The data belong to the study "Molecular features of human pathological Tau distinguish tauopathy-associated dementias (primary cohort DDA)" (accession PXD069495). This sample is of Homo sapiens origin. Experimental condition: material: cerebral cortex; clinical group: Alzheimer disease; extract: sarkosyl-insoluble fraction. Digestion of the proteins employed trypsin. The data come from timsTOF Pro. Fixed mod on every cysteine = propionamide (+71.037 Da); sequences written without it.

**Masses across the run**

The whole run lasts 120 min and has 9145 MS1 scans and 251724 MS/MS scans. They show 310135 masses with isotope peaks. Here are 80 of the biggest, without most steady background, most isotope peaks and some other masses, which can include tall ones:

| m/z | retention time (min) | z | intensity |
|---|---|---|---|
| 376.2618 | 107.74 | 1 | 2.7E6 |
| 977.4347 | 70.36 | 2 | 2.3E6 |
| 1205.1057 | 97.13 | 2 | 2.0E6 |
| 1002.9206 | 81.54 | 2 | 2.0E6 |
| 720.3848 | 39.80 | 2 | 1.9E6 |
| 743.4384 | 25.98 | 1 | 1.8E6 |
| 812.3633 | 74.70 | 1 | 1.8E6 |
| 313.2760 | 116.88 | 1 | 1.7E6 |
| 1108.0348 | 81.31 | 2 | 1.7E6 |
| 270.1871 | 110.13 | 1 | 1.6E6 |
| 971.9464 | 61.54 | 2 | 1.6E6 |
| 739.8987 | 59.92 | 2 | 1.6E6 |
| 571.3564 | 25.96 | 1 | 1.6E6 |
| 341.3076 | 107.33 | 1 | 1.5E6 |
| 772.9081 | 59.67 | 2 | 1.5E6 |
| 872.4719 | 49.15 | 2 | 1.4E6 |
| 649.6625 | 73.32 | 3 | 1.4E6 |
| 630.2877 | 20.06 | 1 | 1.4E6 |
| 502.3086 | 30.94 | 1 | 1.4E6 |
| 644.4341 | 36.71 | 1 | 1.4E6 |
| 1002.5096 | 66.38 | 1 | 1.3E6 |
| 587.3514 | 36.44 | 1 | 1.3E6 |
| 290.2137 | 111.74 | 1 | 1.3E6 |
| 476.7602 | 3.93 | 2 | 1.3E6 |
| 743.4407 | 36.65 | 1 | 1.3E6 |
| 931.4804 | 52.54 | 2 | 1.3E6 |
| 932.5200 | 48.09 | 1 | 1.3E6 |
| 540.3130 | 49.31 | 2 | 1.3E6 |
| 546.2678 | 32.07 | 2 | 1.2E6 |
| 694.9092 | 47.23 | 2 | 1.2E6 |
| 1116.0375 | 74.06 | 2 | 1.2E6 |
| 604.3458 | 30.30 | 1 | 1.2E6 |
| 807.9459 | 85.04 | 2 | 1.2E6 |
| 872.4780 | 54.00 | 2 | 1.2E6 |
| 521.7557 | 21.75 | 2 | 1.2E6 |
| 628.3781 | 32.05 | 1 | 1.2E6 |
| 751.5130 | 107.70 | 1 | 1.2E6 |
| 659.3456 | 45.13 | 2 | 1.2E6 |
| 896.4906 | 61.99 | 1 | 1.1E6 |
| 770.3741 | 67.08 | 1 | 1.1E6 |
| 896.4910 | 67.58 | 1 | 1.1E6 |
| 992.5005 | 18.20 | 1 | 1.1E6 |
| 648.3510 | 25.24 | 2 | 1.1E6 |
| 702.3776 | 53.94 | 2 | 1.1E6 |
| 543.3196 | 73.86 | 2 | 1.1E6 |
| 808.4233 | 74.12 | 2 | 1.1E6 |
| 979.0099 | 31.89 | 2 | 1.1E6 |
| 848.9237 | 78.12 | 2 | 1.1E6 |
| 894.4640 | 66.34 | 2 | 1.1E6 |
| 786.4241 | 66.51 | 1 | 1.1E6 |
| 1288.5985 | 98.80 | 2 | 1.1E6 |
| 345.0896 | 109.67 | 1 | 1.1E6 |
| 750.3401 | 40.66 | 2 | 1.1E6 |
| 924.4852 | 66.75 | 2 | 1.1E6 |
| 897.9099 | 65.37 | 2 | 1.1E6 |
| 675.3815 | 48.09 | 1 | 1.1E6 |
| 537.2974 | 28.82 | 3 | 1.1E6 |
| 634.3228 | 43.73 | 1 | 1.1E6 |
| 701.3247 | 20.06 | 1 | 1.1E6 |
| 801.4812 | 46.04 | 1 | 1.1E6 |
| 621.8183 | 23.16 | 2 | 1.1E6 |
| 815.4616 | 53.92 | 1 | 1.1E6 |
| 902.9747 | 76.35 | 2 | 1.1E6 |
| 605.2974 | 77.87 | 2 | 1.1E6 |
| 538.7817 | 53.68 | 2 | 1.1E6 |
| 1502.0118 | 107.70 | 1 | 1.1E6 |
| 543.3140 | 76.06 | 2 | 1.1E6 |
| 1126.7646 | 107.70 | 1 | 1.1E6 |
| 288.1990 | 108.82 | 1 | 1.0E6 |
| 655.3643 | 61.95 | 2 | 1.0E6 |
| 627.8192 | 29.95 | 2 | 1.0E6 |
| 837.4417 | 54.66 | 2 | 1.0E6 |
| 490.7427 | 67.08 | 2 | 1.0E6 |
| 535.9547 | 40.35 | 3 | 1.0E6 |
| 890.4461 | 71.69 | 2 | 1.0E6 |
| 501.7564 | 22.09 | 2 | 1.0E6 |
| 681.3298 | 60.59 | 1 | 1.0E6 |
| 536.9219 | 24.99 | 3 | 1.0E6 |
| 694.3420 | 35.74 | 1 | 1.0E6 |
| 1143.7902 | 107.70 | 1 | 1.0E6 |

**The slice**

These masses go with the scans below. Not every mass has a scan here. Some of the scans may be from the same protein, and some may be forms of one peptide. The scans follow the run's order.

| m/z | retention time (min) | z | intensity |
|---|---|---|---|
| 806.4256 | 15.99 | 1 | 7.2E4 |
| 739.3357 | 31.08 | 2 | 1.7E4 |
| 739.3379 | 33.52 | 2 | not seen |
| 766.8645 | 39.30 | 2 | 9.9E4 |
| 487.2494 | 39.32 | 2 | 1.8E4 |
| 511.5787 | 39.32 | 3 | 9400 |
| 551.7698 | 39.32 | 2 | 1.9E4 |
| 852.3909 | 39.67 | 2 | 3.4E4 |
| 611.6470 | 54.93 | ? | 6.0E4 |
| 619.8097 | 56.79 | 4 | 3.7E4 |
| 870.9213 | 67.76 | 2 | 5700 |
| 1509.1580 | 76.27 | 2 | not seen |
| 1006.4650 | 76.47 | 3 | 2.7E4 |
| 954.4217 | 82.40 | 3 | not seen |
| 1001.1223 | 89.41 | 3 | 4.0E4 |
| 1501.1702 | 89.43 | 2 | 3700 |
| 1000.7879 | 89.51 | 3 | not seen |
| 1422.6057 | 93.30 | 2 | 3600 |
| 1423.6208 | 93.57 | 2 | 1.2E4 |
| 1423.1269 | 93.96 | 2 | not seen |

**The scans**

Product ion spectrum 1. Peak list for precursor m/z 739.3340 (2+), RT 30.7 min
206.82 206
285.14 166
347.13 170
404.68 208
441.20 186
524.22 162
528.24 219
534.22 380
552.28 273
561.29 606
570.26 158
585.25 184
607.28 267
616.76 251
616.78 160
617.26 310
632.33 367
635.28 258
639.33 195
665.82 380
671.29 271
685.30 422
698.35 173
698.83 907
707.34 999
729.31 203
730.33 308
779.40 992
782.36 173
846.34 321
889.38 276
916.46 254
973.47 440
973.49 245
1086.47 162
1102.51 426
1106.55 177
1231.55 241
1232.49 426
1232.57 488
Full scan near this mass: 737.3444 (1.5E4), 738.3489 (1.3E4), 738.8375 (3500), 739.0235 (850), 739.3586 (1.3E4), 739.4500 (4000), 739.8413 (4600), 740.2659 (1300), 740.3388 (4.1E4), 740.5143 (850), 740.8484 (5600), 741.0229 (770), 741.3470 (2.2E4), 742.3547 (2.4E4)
Annotation:
561.29,y5
632.33,y6 +A
779.40,y7 +F
916.46,y8 +H
973.47,y9 +G
1102.51,y10 +E
1231.55,y11 +E
665.82,y12^2+ +V
846.34,b7
1232.49,b11
616.76,b11^2+
607.28,y11-H2O^2+
635.28,b6-CH4SO
730.33,prec-H2O^2+
617.26,b11^2+ isotope
Plausible peptides:
- M[Oxidation]VEEGHFAAEDVK (very high)
Protein: Spectrin alpha chain, non-erythrocytic 1 (SPTAN1, Q13813)

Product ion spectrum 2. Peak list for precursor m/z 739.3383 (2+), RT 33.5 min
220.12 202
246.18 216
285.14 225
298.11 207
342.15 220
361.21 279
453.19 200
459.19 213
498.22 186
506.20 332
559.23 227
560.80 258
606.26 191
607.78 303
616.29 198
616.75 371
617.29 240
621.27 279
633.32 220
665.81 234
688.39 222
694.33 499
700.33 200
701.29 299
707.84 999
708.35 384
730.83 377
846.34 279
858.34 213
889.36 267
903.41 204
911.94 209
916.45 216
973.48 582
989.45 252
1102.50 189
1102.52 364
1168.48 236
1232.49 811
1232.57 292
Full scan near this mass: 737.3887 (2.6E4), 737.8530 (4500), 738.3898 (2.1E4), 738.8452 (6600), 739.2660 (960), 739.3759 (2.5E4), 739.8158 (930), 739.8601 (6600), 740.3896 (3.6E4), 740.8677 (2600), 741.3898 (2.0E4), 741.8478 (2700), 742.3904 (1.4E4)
Same precursor as scan 1, but 3 min later. Recurring here: that scan's b7, b11, b11^2+, y8, y9, y10 and y12^2+.
Annotation:
246.18,y2 +VK
361.21,y3 +D
916.45,y8
973.48,y9 +G
1102.52,y10 +E
616.29,y11^2+ +E
665.81,y12^2+ +V
846.34,b7
459.19,b8^2+ +A
559.23,b10^2+ +AE
1232.49,b11 +D
616.75,b11^2+
607.78,y11-NH3^2+
498.22,b5-CH4SO
730.83,prec-NH3^2+
Plausible peptides:
- M[Oxidation]VEEGHFAAEDVK (very high)
Protein: Spectrin alpha chain, non-erythrocytic 1 (SPTAN1, Q13813)

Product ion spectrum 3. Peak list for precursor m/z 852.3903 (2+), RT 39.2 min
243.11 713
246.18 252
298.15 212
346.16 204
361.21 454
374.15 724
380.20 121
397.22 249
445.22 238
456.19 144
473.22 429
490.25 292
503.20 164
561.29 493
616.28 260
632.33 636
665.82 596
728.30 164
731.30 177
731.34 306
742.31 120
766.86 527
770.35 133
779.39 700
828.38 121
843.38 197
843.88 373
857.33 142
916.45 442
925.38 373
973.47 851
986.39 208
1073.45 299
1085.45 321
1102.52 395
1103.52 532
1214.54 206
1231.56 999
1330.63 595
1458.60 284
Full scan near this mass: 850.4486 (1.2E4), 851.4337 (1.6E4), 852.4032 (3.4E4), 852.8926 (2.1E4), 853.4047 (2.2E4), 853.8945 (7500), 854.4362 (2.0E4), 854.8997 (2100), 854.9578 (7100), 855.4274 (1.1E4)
Relative to scan 2, this peptide measures about 226.10 Da heavier. The peaks in common include scan 2's y2, y3, y8, y9, y10, y11^2+ and y12^2+. Shifted by that mass: that scan's b11 to 1458.60 (b14 here).
Annotation:
246.18,y2 +VK
361.21,y3 +D
490.25,y4 +E
561.29,y5 +A
632.33,y6 +A
779.39,y7 +F
916.45,y8 +H
973.47,y9 +G
1102.52,y10 +E
1231.56,y11 +E
616.28,y11^2+
1330.63,y12 +V
665.82,y12^2+
731.34,y13^2+ +M
766.86,y14^2+ +A
243.11,b3 +GNA
374.15,b4 +M
473.22,b5 +V
731.30,b7 +EE
925.38,b9 +GH
1458.60,b14
456.19,b5-NH3
445.22,a5
843.38,prec-H2O^2+
843.88,prec-NH3^2+
1103.52,y10 isotope
Plausible peptides:
- GNAMVEEGHFAAEDVK (very high)
Protein: Spectrin alpha chain, non-erythrocytic 1 (SPTAN1, Q13813)

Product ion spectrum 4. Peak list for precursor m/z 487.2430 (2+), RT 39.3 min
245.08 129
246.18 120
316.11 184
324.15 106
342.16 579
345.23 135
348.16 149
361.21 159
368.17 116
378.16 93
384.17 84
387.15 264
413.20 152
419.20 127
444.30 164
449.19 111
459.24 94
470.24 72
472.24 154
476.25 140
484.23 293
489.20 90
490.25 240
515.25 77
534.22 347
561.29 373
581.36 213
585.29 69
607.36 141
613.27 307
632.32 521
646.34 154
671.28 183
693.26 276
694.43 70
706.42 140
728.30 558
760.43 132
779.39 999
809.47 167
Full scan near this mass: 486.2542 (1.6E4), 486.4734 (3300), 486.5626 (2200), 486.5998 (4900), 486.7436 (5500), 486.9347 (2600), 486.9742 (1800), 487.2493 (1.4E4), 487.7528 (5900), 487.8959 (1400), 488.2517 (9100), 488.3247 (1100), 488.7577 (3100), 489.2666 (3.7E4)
Relative to scan 3, this peptide measures about 730.29 Da lighter. Recurring here: that scan's y2, y3, y4, y5, y6 and y7. Shifted by that mass: that scan's b14 to 728.30 (b7 here).
Annotation:
246.18,y2 +VK
361.21,y3 +D
490.25,y4 +E
561.29,y5 +A
632.32,y6 +A
779.39,y7 +F
342.16,b3 +GHF
413.20,b4 +A
484.23,b5 +A
613.27,b6 +E
728.30,b7 +D
472.24,y4-H2O
324.15,b3-H2O
245.08,int ED
316.11,int AED
387.15,int AAED
Plausible peptides:
- GHFAAEDVK (very high)
Protein: Spectrin alpha chain, non-erythrocytic 1 (SPTAN1, Q13813)

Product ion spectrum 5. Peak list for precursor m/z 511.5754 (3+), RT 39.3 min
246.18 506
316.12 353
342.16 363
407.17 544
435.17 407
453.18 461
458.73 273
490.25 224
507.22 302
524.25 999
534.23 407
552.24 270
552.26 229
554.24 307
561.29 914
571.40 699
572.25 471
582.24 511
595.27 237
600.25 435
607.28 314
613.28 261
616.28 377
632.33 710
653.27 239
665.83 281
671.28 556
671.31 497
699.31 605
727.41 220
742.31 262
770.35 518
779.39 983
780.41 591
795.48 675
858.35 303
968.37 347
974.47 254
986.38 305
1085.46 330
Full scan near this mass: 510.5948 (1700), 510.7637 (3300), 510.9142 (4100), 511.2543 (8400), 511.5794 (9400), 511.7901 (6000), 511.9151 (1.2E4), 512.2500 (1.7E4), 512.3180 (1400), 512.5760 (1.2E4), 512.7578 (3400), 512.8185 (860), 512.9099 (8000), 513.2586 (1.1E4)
Against scan 3, this peptide measures about 171.06 Da lighter. Shared peaks include that scan's y2, y4, y5, y6, y7, y11^2+ and y12^2+.
Annotation:
246.18,y2 +VK
490.25,y4 +ED
561.29,y5 +A
632.33,y6 +A
779.39,y7 +F
458.73,y8^2+ +H
616.28,y11^2+ +EEG
665.83,y12^2+ +V
607.28,y11-H2O^2+
316.12,int EEG
342.16,int GHF
Plausible peptides:
- AMVEEGHFAAEDVK (very high)
Protein: Spectrin alpha chain, non-erythrocytic 1 (SPTAN1, Q13813)

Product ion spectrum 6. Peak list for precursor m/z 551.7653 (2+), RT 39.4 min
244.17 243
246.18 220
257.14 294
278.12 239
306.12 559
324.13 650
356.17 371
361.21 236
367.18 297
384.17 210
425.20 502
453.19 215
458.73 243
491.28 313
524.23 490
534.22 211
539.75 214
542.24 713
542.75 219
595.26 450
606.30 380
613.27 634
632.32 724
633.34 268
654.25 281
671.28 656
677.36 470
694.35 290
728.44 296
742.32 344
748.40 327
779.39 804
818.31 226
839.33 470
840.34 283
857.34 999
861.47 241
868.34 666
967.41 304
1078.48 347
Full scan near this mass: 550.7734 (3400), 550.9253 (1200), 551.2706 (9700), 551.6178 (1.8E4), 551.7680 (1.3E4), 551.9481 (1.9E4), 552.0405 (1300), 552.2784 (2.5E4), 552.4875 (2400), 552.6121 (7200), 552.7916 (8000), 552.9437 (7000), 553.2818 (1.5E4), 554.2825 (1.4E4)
Relative to scan 4, the neutral mass is about 129.04 Da heavier. The two peak together, so the shorter may have broken off the longer in the ion source. The peaks in common include scan 4's y2, y3, y6 and y7. Shifted by that mass: scan 4's b4 to 542.24 (b5 here), b5 to 613.27 (b6 here), b6 to 742.32 (b7 here), b7 to 857.34 (b8 here).
Annotation:
246.18,y2 +VK
361.21,y3 +D
632.32,y6 +AAE
779.39,y7 +F
458.73,y8^2+ +H
324.13,b3 +EGH
542.24,b5 +FA
613.27,b6 +A
742.32,b7 +E
857.34,b8 +D
306.12,b3-H2O
453.19,b4-H2O
524.23,b5-H2O
595.26,b6-H2O
839.33,b8-H2O
542.75,prec-H2O^2+
356.17,int HFA
Plausible peptides:
- EGHFAAEDVK (very high)
Protein: Spectrin alpha chain, non-erythrocytic 1 (SPTAN1, Q13813)

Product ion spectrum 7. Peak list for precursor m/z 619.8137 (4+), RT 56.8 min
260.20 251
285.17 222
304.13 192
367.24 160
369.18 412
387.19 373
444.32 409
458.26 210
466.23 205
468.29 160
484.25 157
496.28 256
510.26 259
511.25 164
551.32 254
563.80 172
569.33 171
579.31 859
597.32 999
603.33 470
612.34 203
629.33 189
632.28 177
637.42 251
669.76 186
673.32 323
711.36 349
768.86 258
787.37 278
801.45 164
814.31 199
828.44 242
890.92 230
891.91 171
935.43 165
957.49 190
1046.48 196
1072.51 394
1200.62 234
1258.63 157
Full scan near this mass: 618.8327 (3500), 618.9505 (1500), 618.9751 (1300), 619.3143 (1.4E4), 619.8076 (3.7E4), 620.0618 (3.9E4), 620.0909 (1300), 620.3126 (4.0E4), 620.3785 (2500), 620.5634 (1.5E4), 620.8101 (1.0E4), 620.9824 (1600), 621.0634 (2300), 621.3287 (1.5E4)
Annotation:
260.20,y2 +LK
444.32,y4 +AL
828.44,y8
957.49,y9 +E
1072.51,y10 +D
1200.62,y11 +K
629.33,y12^2+ +G
890.92,y17^2+
387.19,b3 +EKE
484.25,b4 +P
597.32,b5 +I
369.18,b3-H2O
466.23,b4-H2O
579.31,b5-H2O
569.33,a5
367.24,int PIVG
468.29,int KEPI
Plausible peptides:
- EKEPIVGSTDYGKDEDS[Dehydrated]AEALLK (very low)
- EKEPIVGSTDYGKDED[Dehydrated]SAEALLK (very low)
- EKEPIVGSTDYGKDEDSAE[Dehydrated]ALLK (very low)
- EKEPIVGSTDYGKDE[Dehydrated]DSAEALLK (very low)
Positional isomers that this scan does not fully resolve.
Protein: Spectrin alpha chain, non-erythrocytic 1 (SPTAN1, Q13813)

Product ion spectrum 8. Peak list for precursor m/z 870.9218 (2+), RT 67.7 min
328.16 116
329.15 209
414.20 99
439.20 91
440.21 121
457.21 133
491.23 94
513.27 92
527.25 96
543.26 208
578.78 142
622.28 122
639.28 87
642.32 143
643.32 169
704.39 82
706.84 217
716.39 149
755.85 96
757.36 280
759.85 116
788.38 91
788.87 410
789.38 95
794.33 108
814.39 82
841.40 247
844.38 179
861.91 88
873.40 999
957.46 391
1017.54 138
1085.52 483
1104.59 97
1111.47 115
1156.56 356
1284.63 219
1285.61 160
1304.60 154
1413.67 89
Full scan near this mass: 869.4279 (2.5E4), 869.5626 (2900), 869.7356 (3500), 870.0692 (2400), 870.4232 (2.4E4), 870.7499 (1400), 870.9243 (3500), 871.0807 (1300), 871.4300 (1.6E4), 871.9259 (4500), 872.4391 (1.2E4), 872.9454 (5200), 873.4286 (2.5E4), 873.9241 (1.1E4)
Annotation:
329.15,y2 +YF
457.21,y3 +Q
513.27,b4
642.32,b5 +E
757.36,b6 +D
844.38,b7 +S
957.46,b8 +L
1085.52,b9 +Q
543.26,b9^2+
1156.56,b10 +A
578.78,b10^2+
1284.63,b11 +Q
706.84,b12^2+ +Q
788.38,b13^2+ +Y
439.20,y3-H2O
639.28,y5-NH3
861.91,prec-H2O^2+
328.16,int QAQ
491.23,int AQQY
Plausible peptides:
- RQDLEDSLQAQQYF (very high)
Protein: Spectrin alpha chain, non-erythrocytic 1 (SPTAN1, Q13813)

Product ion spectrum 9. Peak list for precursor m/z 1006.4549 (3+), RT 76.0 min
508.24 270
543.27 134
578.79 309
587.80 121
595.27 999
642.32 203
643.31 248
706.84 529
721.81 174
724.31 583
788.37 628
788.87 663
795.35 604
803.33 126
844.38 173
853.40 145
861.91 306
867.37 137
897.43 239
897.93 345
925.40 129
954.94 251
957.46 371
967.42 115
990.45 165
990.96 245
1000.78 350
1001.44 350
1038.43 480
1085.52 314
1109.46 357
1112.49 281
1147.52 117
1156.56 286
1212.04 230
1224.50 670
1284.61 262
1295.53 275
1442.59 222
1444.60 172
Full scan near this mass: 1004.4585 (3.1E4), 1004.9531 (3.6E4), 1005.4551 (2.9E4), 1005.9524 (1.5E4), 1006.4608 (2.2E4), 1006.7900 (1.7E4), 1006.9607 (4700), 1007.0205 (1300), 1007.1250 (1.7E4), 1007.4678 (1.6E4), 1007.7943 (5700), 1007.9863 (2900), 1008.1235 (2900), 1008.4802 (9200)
Relative to scan 8, this peptide measures about 1276.51 Da heavier. The peaks in common include that scan's b8, b9, b9^2+, b10, b10^2+, b11, b12^2+ and b13^2+.
Annotation:
508.24,y3 +WM[Oxidation]R
595.27,y4 +S
724.31,y5 +E
795.35,y6 +A
1038.43,y8 +NE
1109.46,y9 +A
1224.50,y10 +D
1295.53,y11 +A
1442.59,y12 +F
721.81,y12^2+
803.33,y13^2+ +Y
867.37,y14^2+ +Q
642.32,b5
844.38,b7 +DS
957.46,b8 +L
1085.52,b9 +Q
543.27,b9^2+
1156.56,b10 +A
578.79,b10^2+
1284.61,b11 +Q
706.84,b12^2+ +Q
788.37,b13^2+ +Y
861.91,b14^2+ +F
897.43,b15^2+ +A
954.94,b16^2+ +D
990.45,b17^2+ +A
1147.52,b20^2+ +NEA
1212.04,b21^2+ +E
853.40,b14-NH3^2+
1000.78,prec-NH3^3+
788.87,b13^2+ isotope
897.93,b15^2+ isotope
Plausible peptides:
- RQDLEDSLQAQQYFADANEAESWM[Oxidation]R (very high)
Protein: Spectrin alpha chain, non-erythrocytic 1 (SPTAN1, Q13813)

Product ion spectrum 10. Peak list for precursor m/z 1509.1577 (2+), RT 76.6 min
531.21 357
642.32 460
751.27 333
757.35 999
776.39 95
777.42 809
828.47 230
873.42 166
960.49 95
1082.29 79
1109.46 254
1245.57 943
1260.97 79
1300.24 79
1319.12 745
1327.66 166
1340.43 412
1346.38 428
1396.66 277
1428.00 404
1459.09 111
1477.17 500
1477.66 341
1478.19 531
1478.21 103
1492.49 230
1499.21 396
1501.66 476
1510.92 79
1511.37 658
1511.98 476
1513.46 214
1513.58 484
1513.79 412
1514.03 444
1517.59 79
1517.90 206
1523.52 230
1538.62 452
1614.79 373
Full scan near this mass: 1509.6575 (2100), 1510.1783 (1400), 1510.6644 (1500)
Annotation:
1109.46,y9
642.32,b5
757.35,b6 +D
1477.17,prec-CH4SO^2+
Plausible peptides:
- RQDLEDSLQAQQYFADANEAESWM[Oxidation]R (low)
Protein: Spectrin alpha chain, non-erythrocytic 1 (SPTAN1, Q13813), if the peptide is right

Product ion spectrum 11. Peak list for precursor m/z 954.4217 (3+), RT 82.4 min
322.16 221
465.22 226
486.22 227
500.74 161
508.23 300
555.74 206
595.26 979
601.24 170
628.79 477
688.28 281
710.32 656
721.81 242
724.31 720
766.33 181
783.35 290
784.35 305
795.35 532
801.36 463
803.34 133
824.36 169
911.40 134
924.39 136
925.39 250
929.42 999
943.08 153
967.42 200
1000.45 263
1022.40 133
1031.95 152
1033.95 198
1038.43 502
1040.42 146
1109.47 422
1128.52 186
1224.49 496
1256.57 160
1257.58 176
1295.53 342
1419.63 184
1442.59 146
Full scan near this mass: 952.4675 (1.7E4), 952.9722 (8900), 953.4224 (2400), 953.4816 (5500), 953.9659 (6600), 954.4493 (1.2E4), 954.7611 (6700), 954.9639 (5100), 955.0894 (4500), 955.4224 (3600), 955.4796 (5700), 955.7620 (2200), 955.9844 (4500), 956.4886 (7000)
Relative to scan 9, the neutral mass is about 156.10 Da lighter. Recurring here: scan 9's y6, y8, y9, y10, y11, y12, y12^2+ and y13^2+. Shifted by that mass: scan 9's b5 to 486.22 (b4 here), b7 to 688.28 (b6 here), b8 to 801.36 (b7 here), b9 to 929.42 (b8 here), b10 to 1000.45 (b9 here).
Annotation:
322.16,y2 +M[Oxidation]R
508.23,y3 +W
595.26,y4 +S
724.31,y5 +E
795.35,y6 +A
924.39,y7 +E
1038.43,y8 +N
1109.47,y9 +A
1224.49,y10 +D
1295.53,y11 +A
1442.59,y12 +F
721.81,y12^2+
803.34,y13^2+ +Y
486.22,b4
601.24,b5 +D
688.28,b6 +S
801.36,b7 +L
929.42,b8 +Q
1000.45,b9 +A
1128.52,b10 +Q
1256.57,b11 +Q
1419.63,b12 +Y
783.35,b7-H2O
911.40,b8-H2O
1257.58,b11 isotope
Plausible peptides:
- QDLEDSLQAQQYFADANEAESWM[Oxidation]R (very high)
Protein: Spectrin alpha chain, non-erythrocytic 1 (SPTAN1, Q13813)

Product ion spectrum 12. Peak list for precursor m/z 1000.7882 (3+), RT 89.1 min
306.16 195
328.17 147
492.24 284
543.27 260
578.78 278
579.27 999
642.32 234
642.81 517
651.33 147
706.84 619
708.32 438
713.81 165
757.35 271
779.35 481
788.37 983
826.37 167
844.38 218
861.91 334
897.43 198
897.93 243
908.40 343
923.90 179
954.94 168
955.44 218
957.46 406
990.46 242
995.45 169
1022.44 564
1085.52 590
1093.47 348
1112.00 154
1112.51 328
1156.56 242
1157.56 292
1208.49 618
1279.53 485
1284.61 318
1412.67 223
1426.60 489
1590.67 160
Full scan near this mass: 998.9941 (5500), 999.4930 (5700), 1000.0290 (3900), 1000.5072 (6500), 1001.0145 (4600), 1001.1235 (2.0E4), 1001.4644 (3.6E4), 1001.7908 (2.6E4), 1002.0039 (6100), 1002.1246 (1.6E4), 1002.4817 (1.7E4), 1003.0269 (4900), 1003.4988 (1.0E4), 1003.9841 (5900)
Annotation:
1022.44,y17^2+
642.32,b5
757.35,b6 +D
844.38,b7 +S
957.46,b8 +L
1085.52,b9 +Q
543.27,b9^2+
1156.56,b10 +A
578.78,b10^2+
1284.61,b11 +Q
642.81,b11^2+
1412.67,b12 +Q
706.84,b12^2+
788.37,b13^2+ +Y
861.91,b14^2+ +F
897.43,b15^2+ +A
954.94,b16^2+ +D
990.46,b17^2+ +A
826.37,b7-H2O
897.93,b15^2+ isotope
955.44,b16^2+ isotope
1157.56,b10 isotope
Plausible peptides:
- RQDLEDSLQAQQYFADAN[Ammonia-loss]EAESWM[Oxidation]R (very low)
- RQDLEDSLQAQQYFADAN[Ammonia-loss]EAESW[Oxidation]MR (very low)
Positional isomers that this scan does not fully resolve.
Protein: Spectrin alpha chain, non-erythrocytic 1 (SPTAN1, Q13813), if the peptide is right

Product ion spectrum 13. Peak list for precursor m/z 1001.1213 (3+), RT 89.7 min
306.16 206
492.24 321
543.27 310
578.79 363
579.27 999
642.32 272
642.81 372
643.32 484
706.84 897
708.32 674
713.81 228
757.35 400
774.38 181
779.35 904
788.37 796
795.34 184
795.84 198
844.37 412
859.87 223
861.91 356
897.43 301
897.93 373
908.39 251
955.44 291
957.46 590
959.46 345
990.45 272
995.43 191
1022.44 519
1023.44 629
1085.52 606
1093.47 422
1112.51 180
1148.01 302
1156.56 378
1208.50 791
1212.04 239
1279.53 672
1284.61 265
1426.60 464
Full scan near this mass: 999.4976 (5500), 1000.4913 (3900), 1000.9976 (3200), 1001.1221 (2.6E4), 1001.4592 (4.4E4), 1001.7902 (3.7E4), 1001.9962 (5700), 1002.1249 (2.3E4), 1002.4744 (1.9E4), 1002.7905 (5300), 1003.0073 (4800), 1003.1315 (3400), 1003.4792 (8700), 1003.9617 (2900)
Relative to scan 9, this peptide measures about 16.00 Da lighter. The peaks in common include that scan's b10^2+, b11, b12^2+, b13^2+, b14^2+, b15^2+, b17^2+ and b21^2+. Moved by the same mass: that scan's y3 to 492.24, y4 to 579.27, y5 to 708.32, y6 to 779.35, y8 to 1022.44.
Annotation:
306.16,y2 +MR
492.24,y3 +W
579.27,y4 +S
708.32,y5 +E
779.35,y6 +A
908.39,y7 +E
1022.44,y8 +N
1093.47,y9 +A
1208.50,y10 +D
1279.53,y11 +A
1426.60,y12 +F
713.81,y12^2+
795.34,y13^2+ +Y
642.32,b5
757.35,b6 +D
844.37,b7 +S
957.46,b8 +L
1085.52,b9 +Q
543.27,b9^2+
1156.56,b10 +A
578.79,b10^2+
1284.61,b11 +Q
642.81,b11^2+
706.84,b12^2+ +Q
788.37,b13^2+ +Y
861.91,b14^2+ +F
897.43,b15^2+ +A
990.45,b17^2+ +DA
1212.04,b21^2+
995.43,prec-NH3^3+
643.32,b11^2+ isotope
795.84,y13^2+ isotope
897.93,b15^2+ isotope
1023.44,y8 isotope
Plausible peptides:
- RQDLEDSLQAQQYFADANEAESWMR (very high)
Protein: Spectrin alpha chain, non-erythrocytic 1 (SPTAN1, Q13813)

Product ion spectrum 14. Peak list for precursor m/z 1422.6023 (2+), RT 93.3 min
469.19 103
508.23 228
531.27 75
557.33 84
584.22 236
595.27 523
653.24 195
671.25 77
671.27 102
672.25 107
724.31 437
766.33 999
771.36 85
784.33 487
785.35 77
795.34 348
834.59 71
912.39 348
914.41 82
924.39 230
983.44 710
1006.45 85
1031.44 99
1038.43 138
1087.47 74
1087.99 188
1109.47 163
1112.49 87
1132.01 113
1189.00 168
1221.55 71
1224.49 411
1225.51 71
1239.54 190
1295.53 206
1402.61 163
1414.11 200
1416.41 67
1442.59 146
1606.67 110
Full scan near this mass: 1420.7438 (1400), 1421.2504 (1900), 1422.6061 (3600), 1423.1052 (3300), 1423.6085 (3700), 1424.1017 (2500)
Against scan 11, this peptide measures about 17.05 Da lighter. The peaks in common include that scan's y5, y6, y7, y8, y9, y10, y11 and y12. Shifted by that mass: that scan's b11 to 1239.54, b12 to 1402.61.
Annotation:
508.23,y3 +WM[Oxidation]R
595.27,y4 +S
724.31,y5 +E
795.34,y6 +A
924.39,y7 +E
1038.43,y8 +N
1109.47,y9 +A
1224.49,y10 +D
1295.53,y11 +A
1442.59,y12 +F
1087.47,y18^2+
469.19,b4
584.22,b5 +D
671.25,b6 +S
784.33,b7 +L
912.39,b8 +Q
983.44,b9 +A
1239.54,b11 +QQ
1402.61,b12 +Y
653.24,b6-H2O
766.33,b7-H2O
1221.55,b11-H2O
1414.11,prec-NH3^2+
Plausible peptides:
- [Gln->pyro-Glu]-QDLEDSLQAQQYFADANEAESWM[Oxidation]R (very high)
Protein: Spectrin alpha chain, non-erythrocytic 1 (SPTAN1, Q13813)

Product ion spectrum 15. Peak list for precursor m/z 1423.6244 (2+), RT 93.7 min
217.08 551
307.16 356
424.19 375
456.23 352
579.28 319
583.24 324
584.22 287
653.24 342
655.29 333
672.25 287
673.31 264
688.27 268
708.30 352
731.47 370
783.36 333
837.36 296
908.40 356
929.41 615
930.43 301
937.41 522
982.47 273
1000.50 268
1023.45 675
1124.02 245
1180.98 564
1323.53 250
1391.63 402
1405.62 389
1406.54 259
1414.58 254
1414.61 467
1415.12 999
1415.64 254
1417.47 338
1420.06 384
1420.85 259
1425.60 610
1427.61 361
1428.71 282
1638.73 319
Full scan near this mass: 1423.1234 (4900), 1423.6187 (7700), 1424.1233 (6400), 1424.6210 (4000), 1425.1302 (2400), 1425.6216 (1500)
Annotation:
579.28,y4
708.30,y5 +E
908.40,y7 +EA
1427.61,y12
1023.45,y17^2+
688.27,b6
929.41,b8 +LQ
583.24,b5-H2O
584.22,b5-NH3
783.36,b7-H2O
982.47,b9-H2O
1414.61,prec-H2O^2+
1415.12,prec-NH3^2+
456.23,int QAQQ
Plausible peptides:
- QDLEDSLQAQQYFADAN[Deamidated]EAESWMR (low)
Protein: Spectrin alpha chain, non-erythrocytic 1 (SPTAN1, Q13813), if the peptide is right

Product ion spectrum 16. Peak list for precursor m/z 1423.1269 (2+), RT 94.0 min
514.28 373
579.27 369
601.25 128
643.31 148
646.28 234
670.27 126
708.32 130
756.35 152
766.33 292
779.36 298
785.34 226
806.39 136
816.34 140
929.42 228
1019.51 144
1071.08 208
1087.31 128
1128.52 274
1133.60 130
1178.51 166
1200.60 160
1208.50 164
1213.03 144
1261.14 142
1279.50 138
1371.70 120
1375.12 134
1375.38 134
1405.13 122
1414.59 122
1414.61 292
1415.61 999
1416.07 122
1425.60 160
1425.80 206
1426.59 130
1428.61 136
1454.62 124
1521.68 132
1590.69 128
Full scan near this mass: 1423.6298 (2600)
Compared with scan 11, the neutral mass is about 16.00 Da lighter. The peaks in common include that scan's b5, b8 and b10. Moved by the same mass: scan 11's y4 to 579.27, y5 to 708.32, y6 to 779.36, y10 to 1208.50, y12 to 1426.59.
Annotation:
579.27,y4
708.32,y5 +E
779.36,y6 +A
1208.50,y10
1426.59,y12 +FA
601.25,b5
929.42,b8 +SLQ
1128.52,b10 +AQ
670.27,b6-H2O
1414.61,prec-NH3^2+
Plausible peptides:
- QDLEDSLQAQQYFADANEAESWMR (high)
Protein: Spectrin alpha chain, non-erythrocytic 1 (SPTAN1, Q13813)

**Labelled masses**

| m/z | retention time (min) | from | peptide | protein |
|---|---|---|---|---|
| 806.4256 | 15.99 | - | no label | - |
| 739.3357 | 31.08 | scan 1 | M[Oxidation]VEEGHFAAEDVK | SPTAN1 |
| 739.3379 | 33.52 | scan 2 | M[Oxidation]VEEGHFAAEDVK | SPTAN1 |
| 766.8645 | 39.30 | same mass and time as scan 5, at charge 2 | AMVEEGHFAAEDVK | SPTAN1 |
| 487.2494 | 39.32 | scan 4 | GHFAAEDVK | SPTAN1 |
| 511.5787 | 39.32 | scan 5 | AMVEEGHFAAEDVK | SPTAN1 |
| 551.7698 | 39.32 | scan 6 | EGHFAAEDVK | SPTAN1 |
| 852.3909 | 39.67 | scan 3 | GNAMVEEGHFAAEDVK | SPTAN1 |
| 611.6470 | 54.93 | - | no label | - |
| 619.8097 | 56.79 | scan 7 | EKEPIVGSTDYGKDEDS[Dehydrated]AEALLK (site uncertain) | SPTAN1 |
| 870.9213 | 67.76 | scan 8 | RQDLEDSLQAQQYF | SPTAN1 |
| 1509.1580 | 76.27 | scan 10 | RQDLEDSLQAQQYFADANEAESWM[Oxidation]R (uncertain) | SPTAN1, if the peptide is right |
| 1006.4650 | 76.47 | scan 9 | RQDLEDSLQAQQYFADANEAESWM[Oxidation]R | SPTAN1 |
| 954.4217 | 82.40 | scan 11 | QDLEDSLQAQQYFADANEAESWM[Oxidation]R | SPTAN1 |
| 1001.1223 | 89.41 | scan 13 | RQDLEDSLQAQQYFADANEAESWMR | SPTAN1 |
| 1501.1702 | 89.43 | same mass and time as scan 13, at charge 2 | RQDLEDSLQAQQYFADANEAESWMR | SPTAN1 |
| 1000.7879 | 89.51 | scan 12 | RQDLEDSLQAQQYFADAN[Ammonia-loss]EAESWM[Oxidation]R (only a guess) | SPTAN1, if the peptide is right |
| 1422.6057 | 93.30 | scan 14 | [Gln->pyro-Glu]-QDLEDSLQAQQYFADANEAESWM[Oxidation]R | SPTAN1 |
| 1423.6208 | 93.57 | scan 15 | QDLEDSLQAQQYFADAN[Deamidated]EAESWMR (only a guess) | SPTAN1, if the peptide is right |
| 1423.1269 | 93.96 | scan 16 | QDLEDSLQAQQYFADANEAESWMR | SPTAN1 |

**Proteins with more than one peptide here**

- Scans 1, 2, 3, 4, 5, 6, 7, 8, 9, 11, 13, 14 and 16: 9 peptides of Spectrin alpha chain, non-erythrocytic 1 (SPTAN1, Q13813). These scans cover residues 847-862 and 883-930 of its 2472 residues. Scans 10, 12 and 15 may belong here too.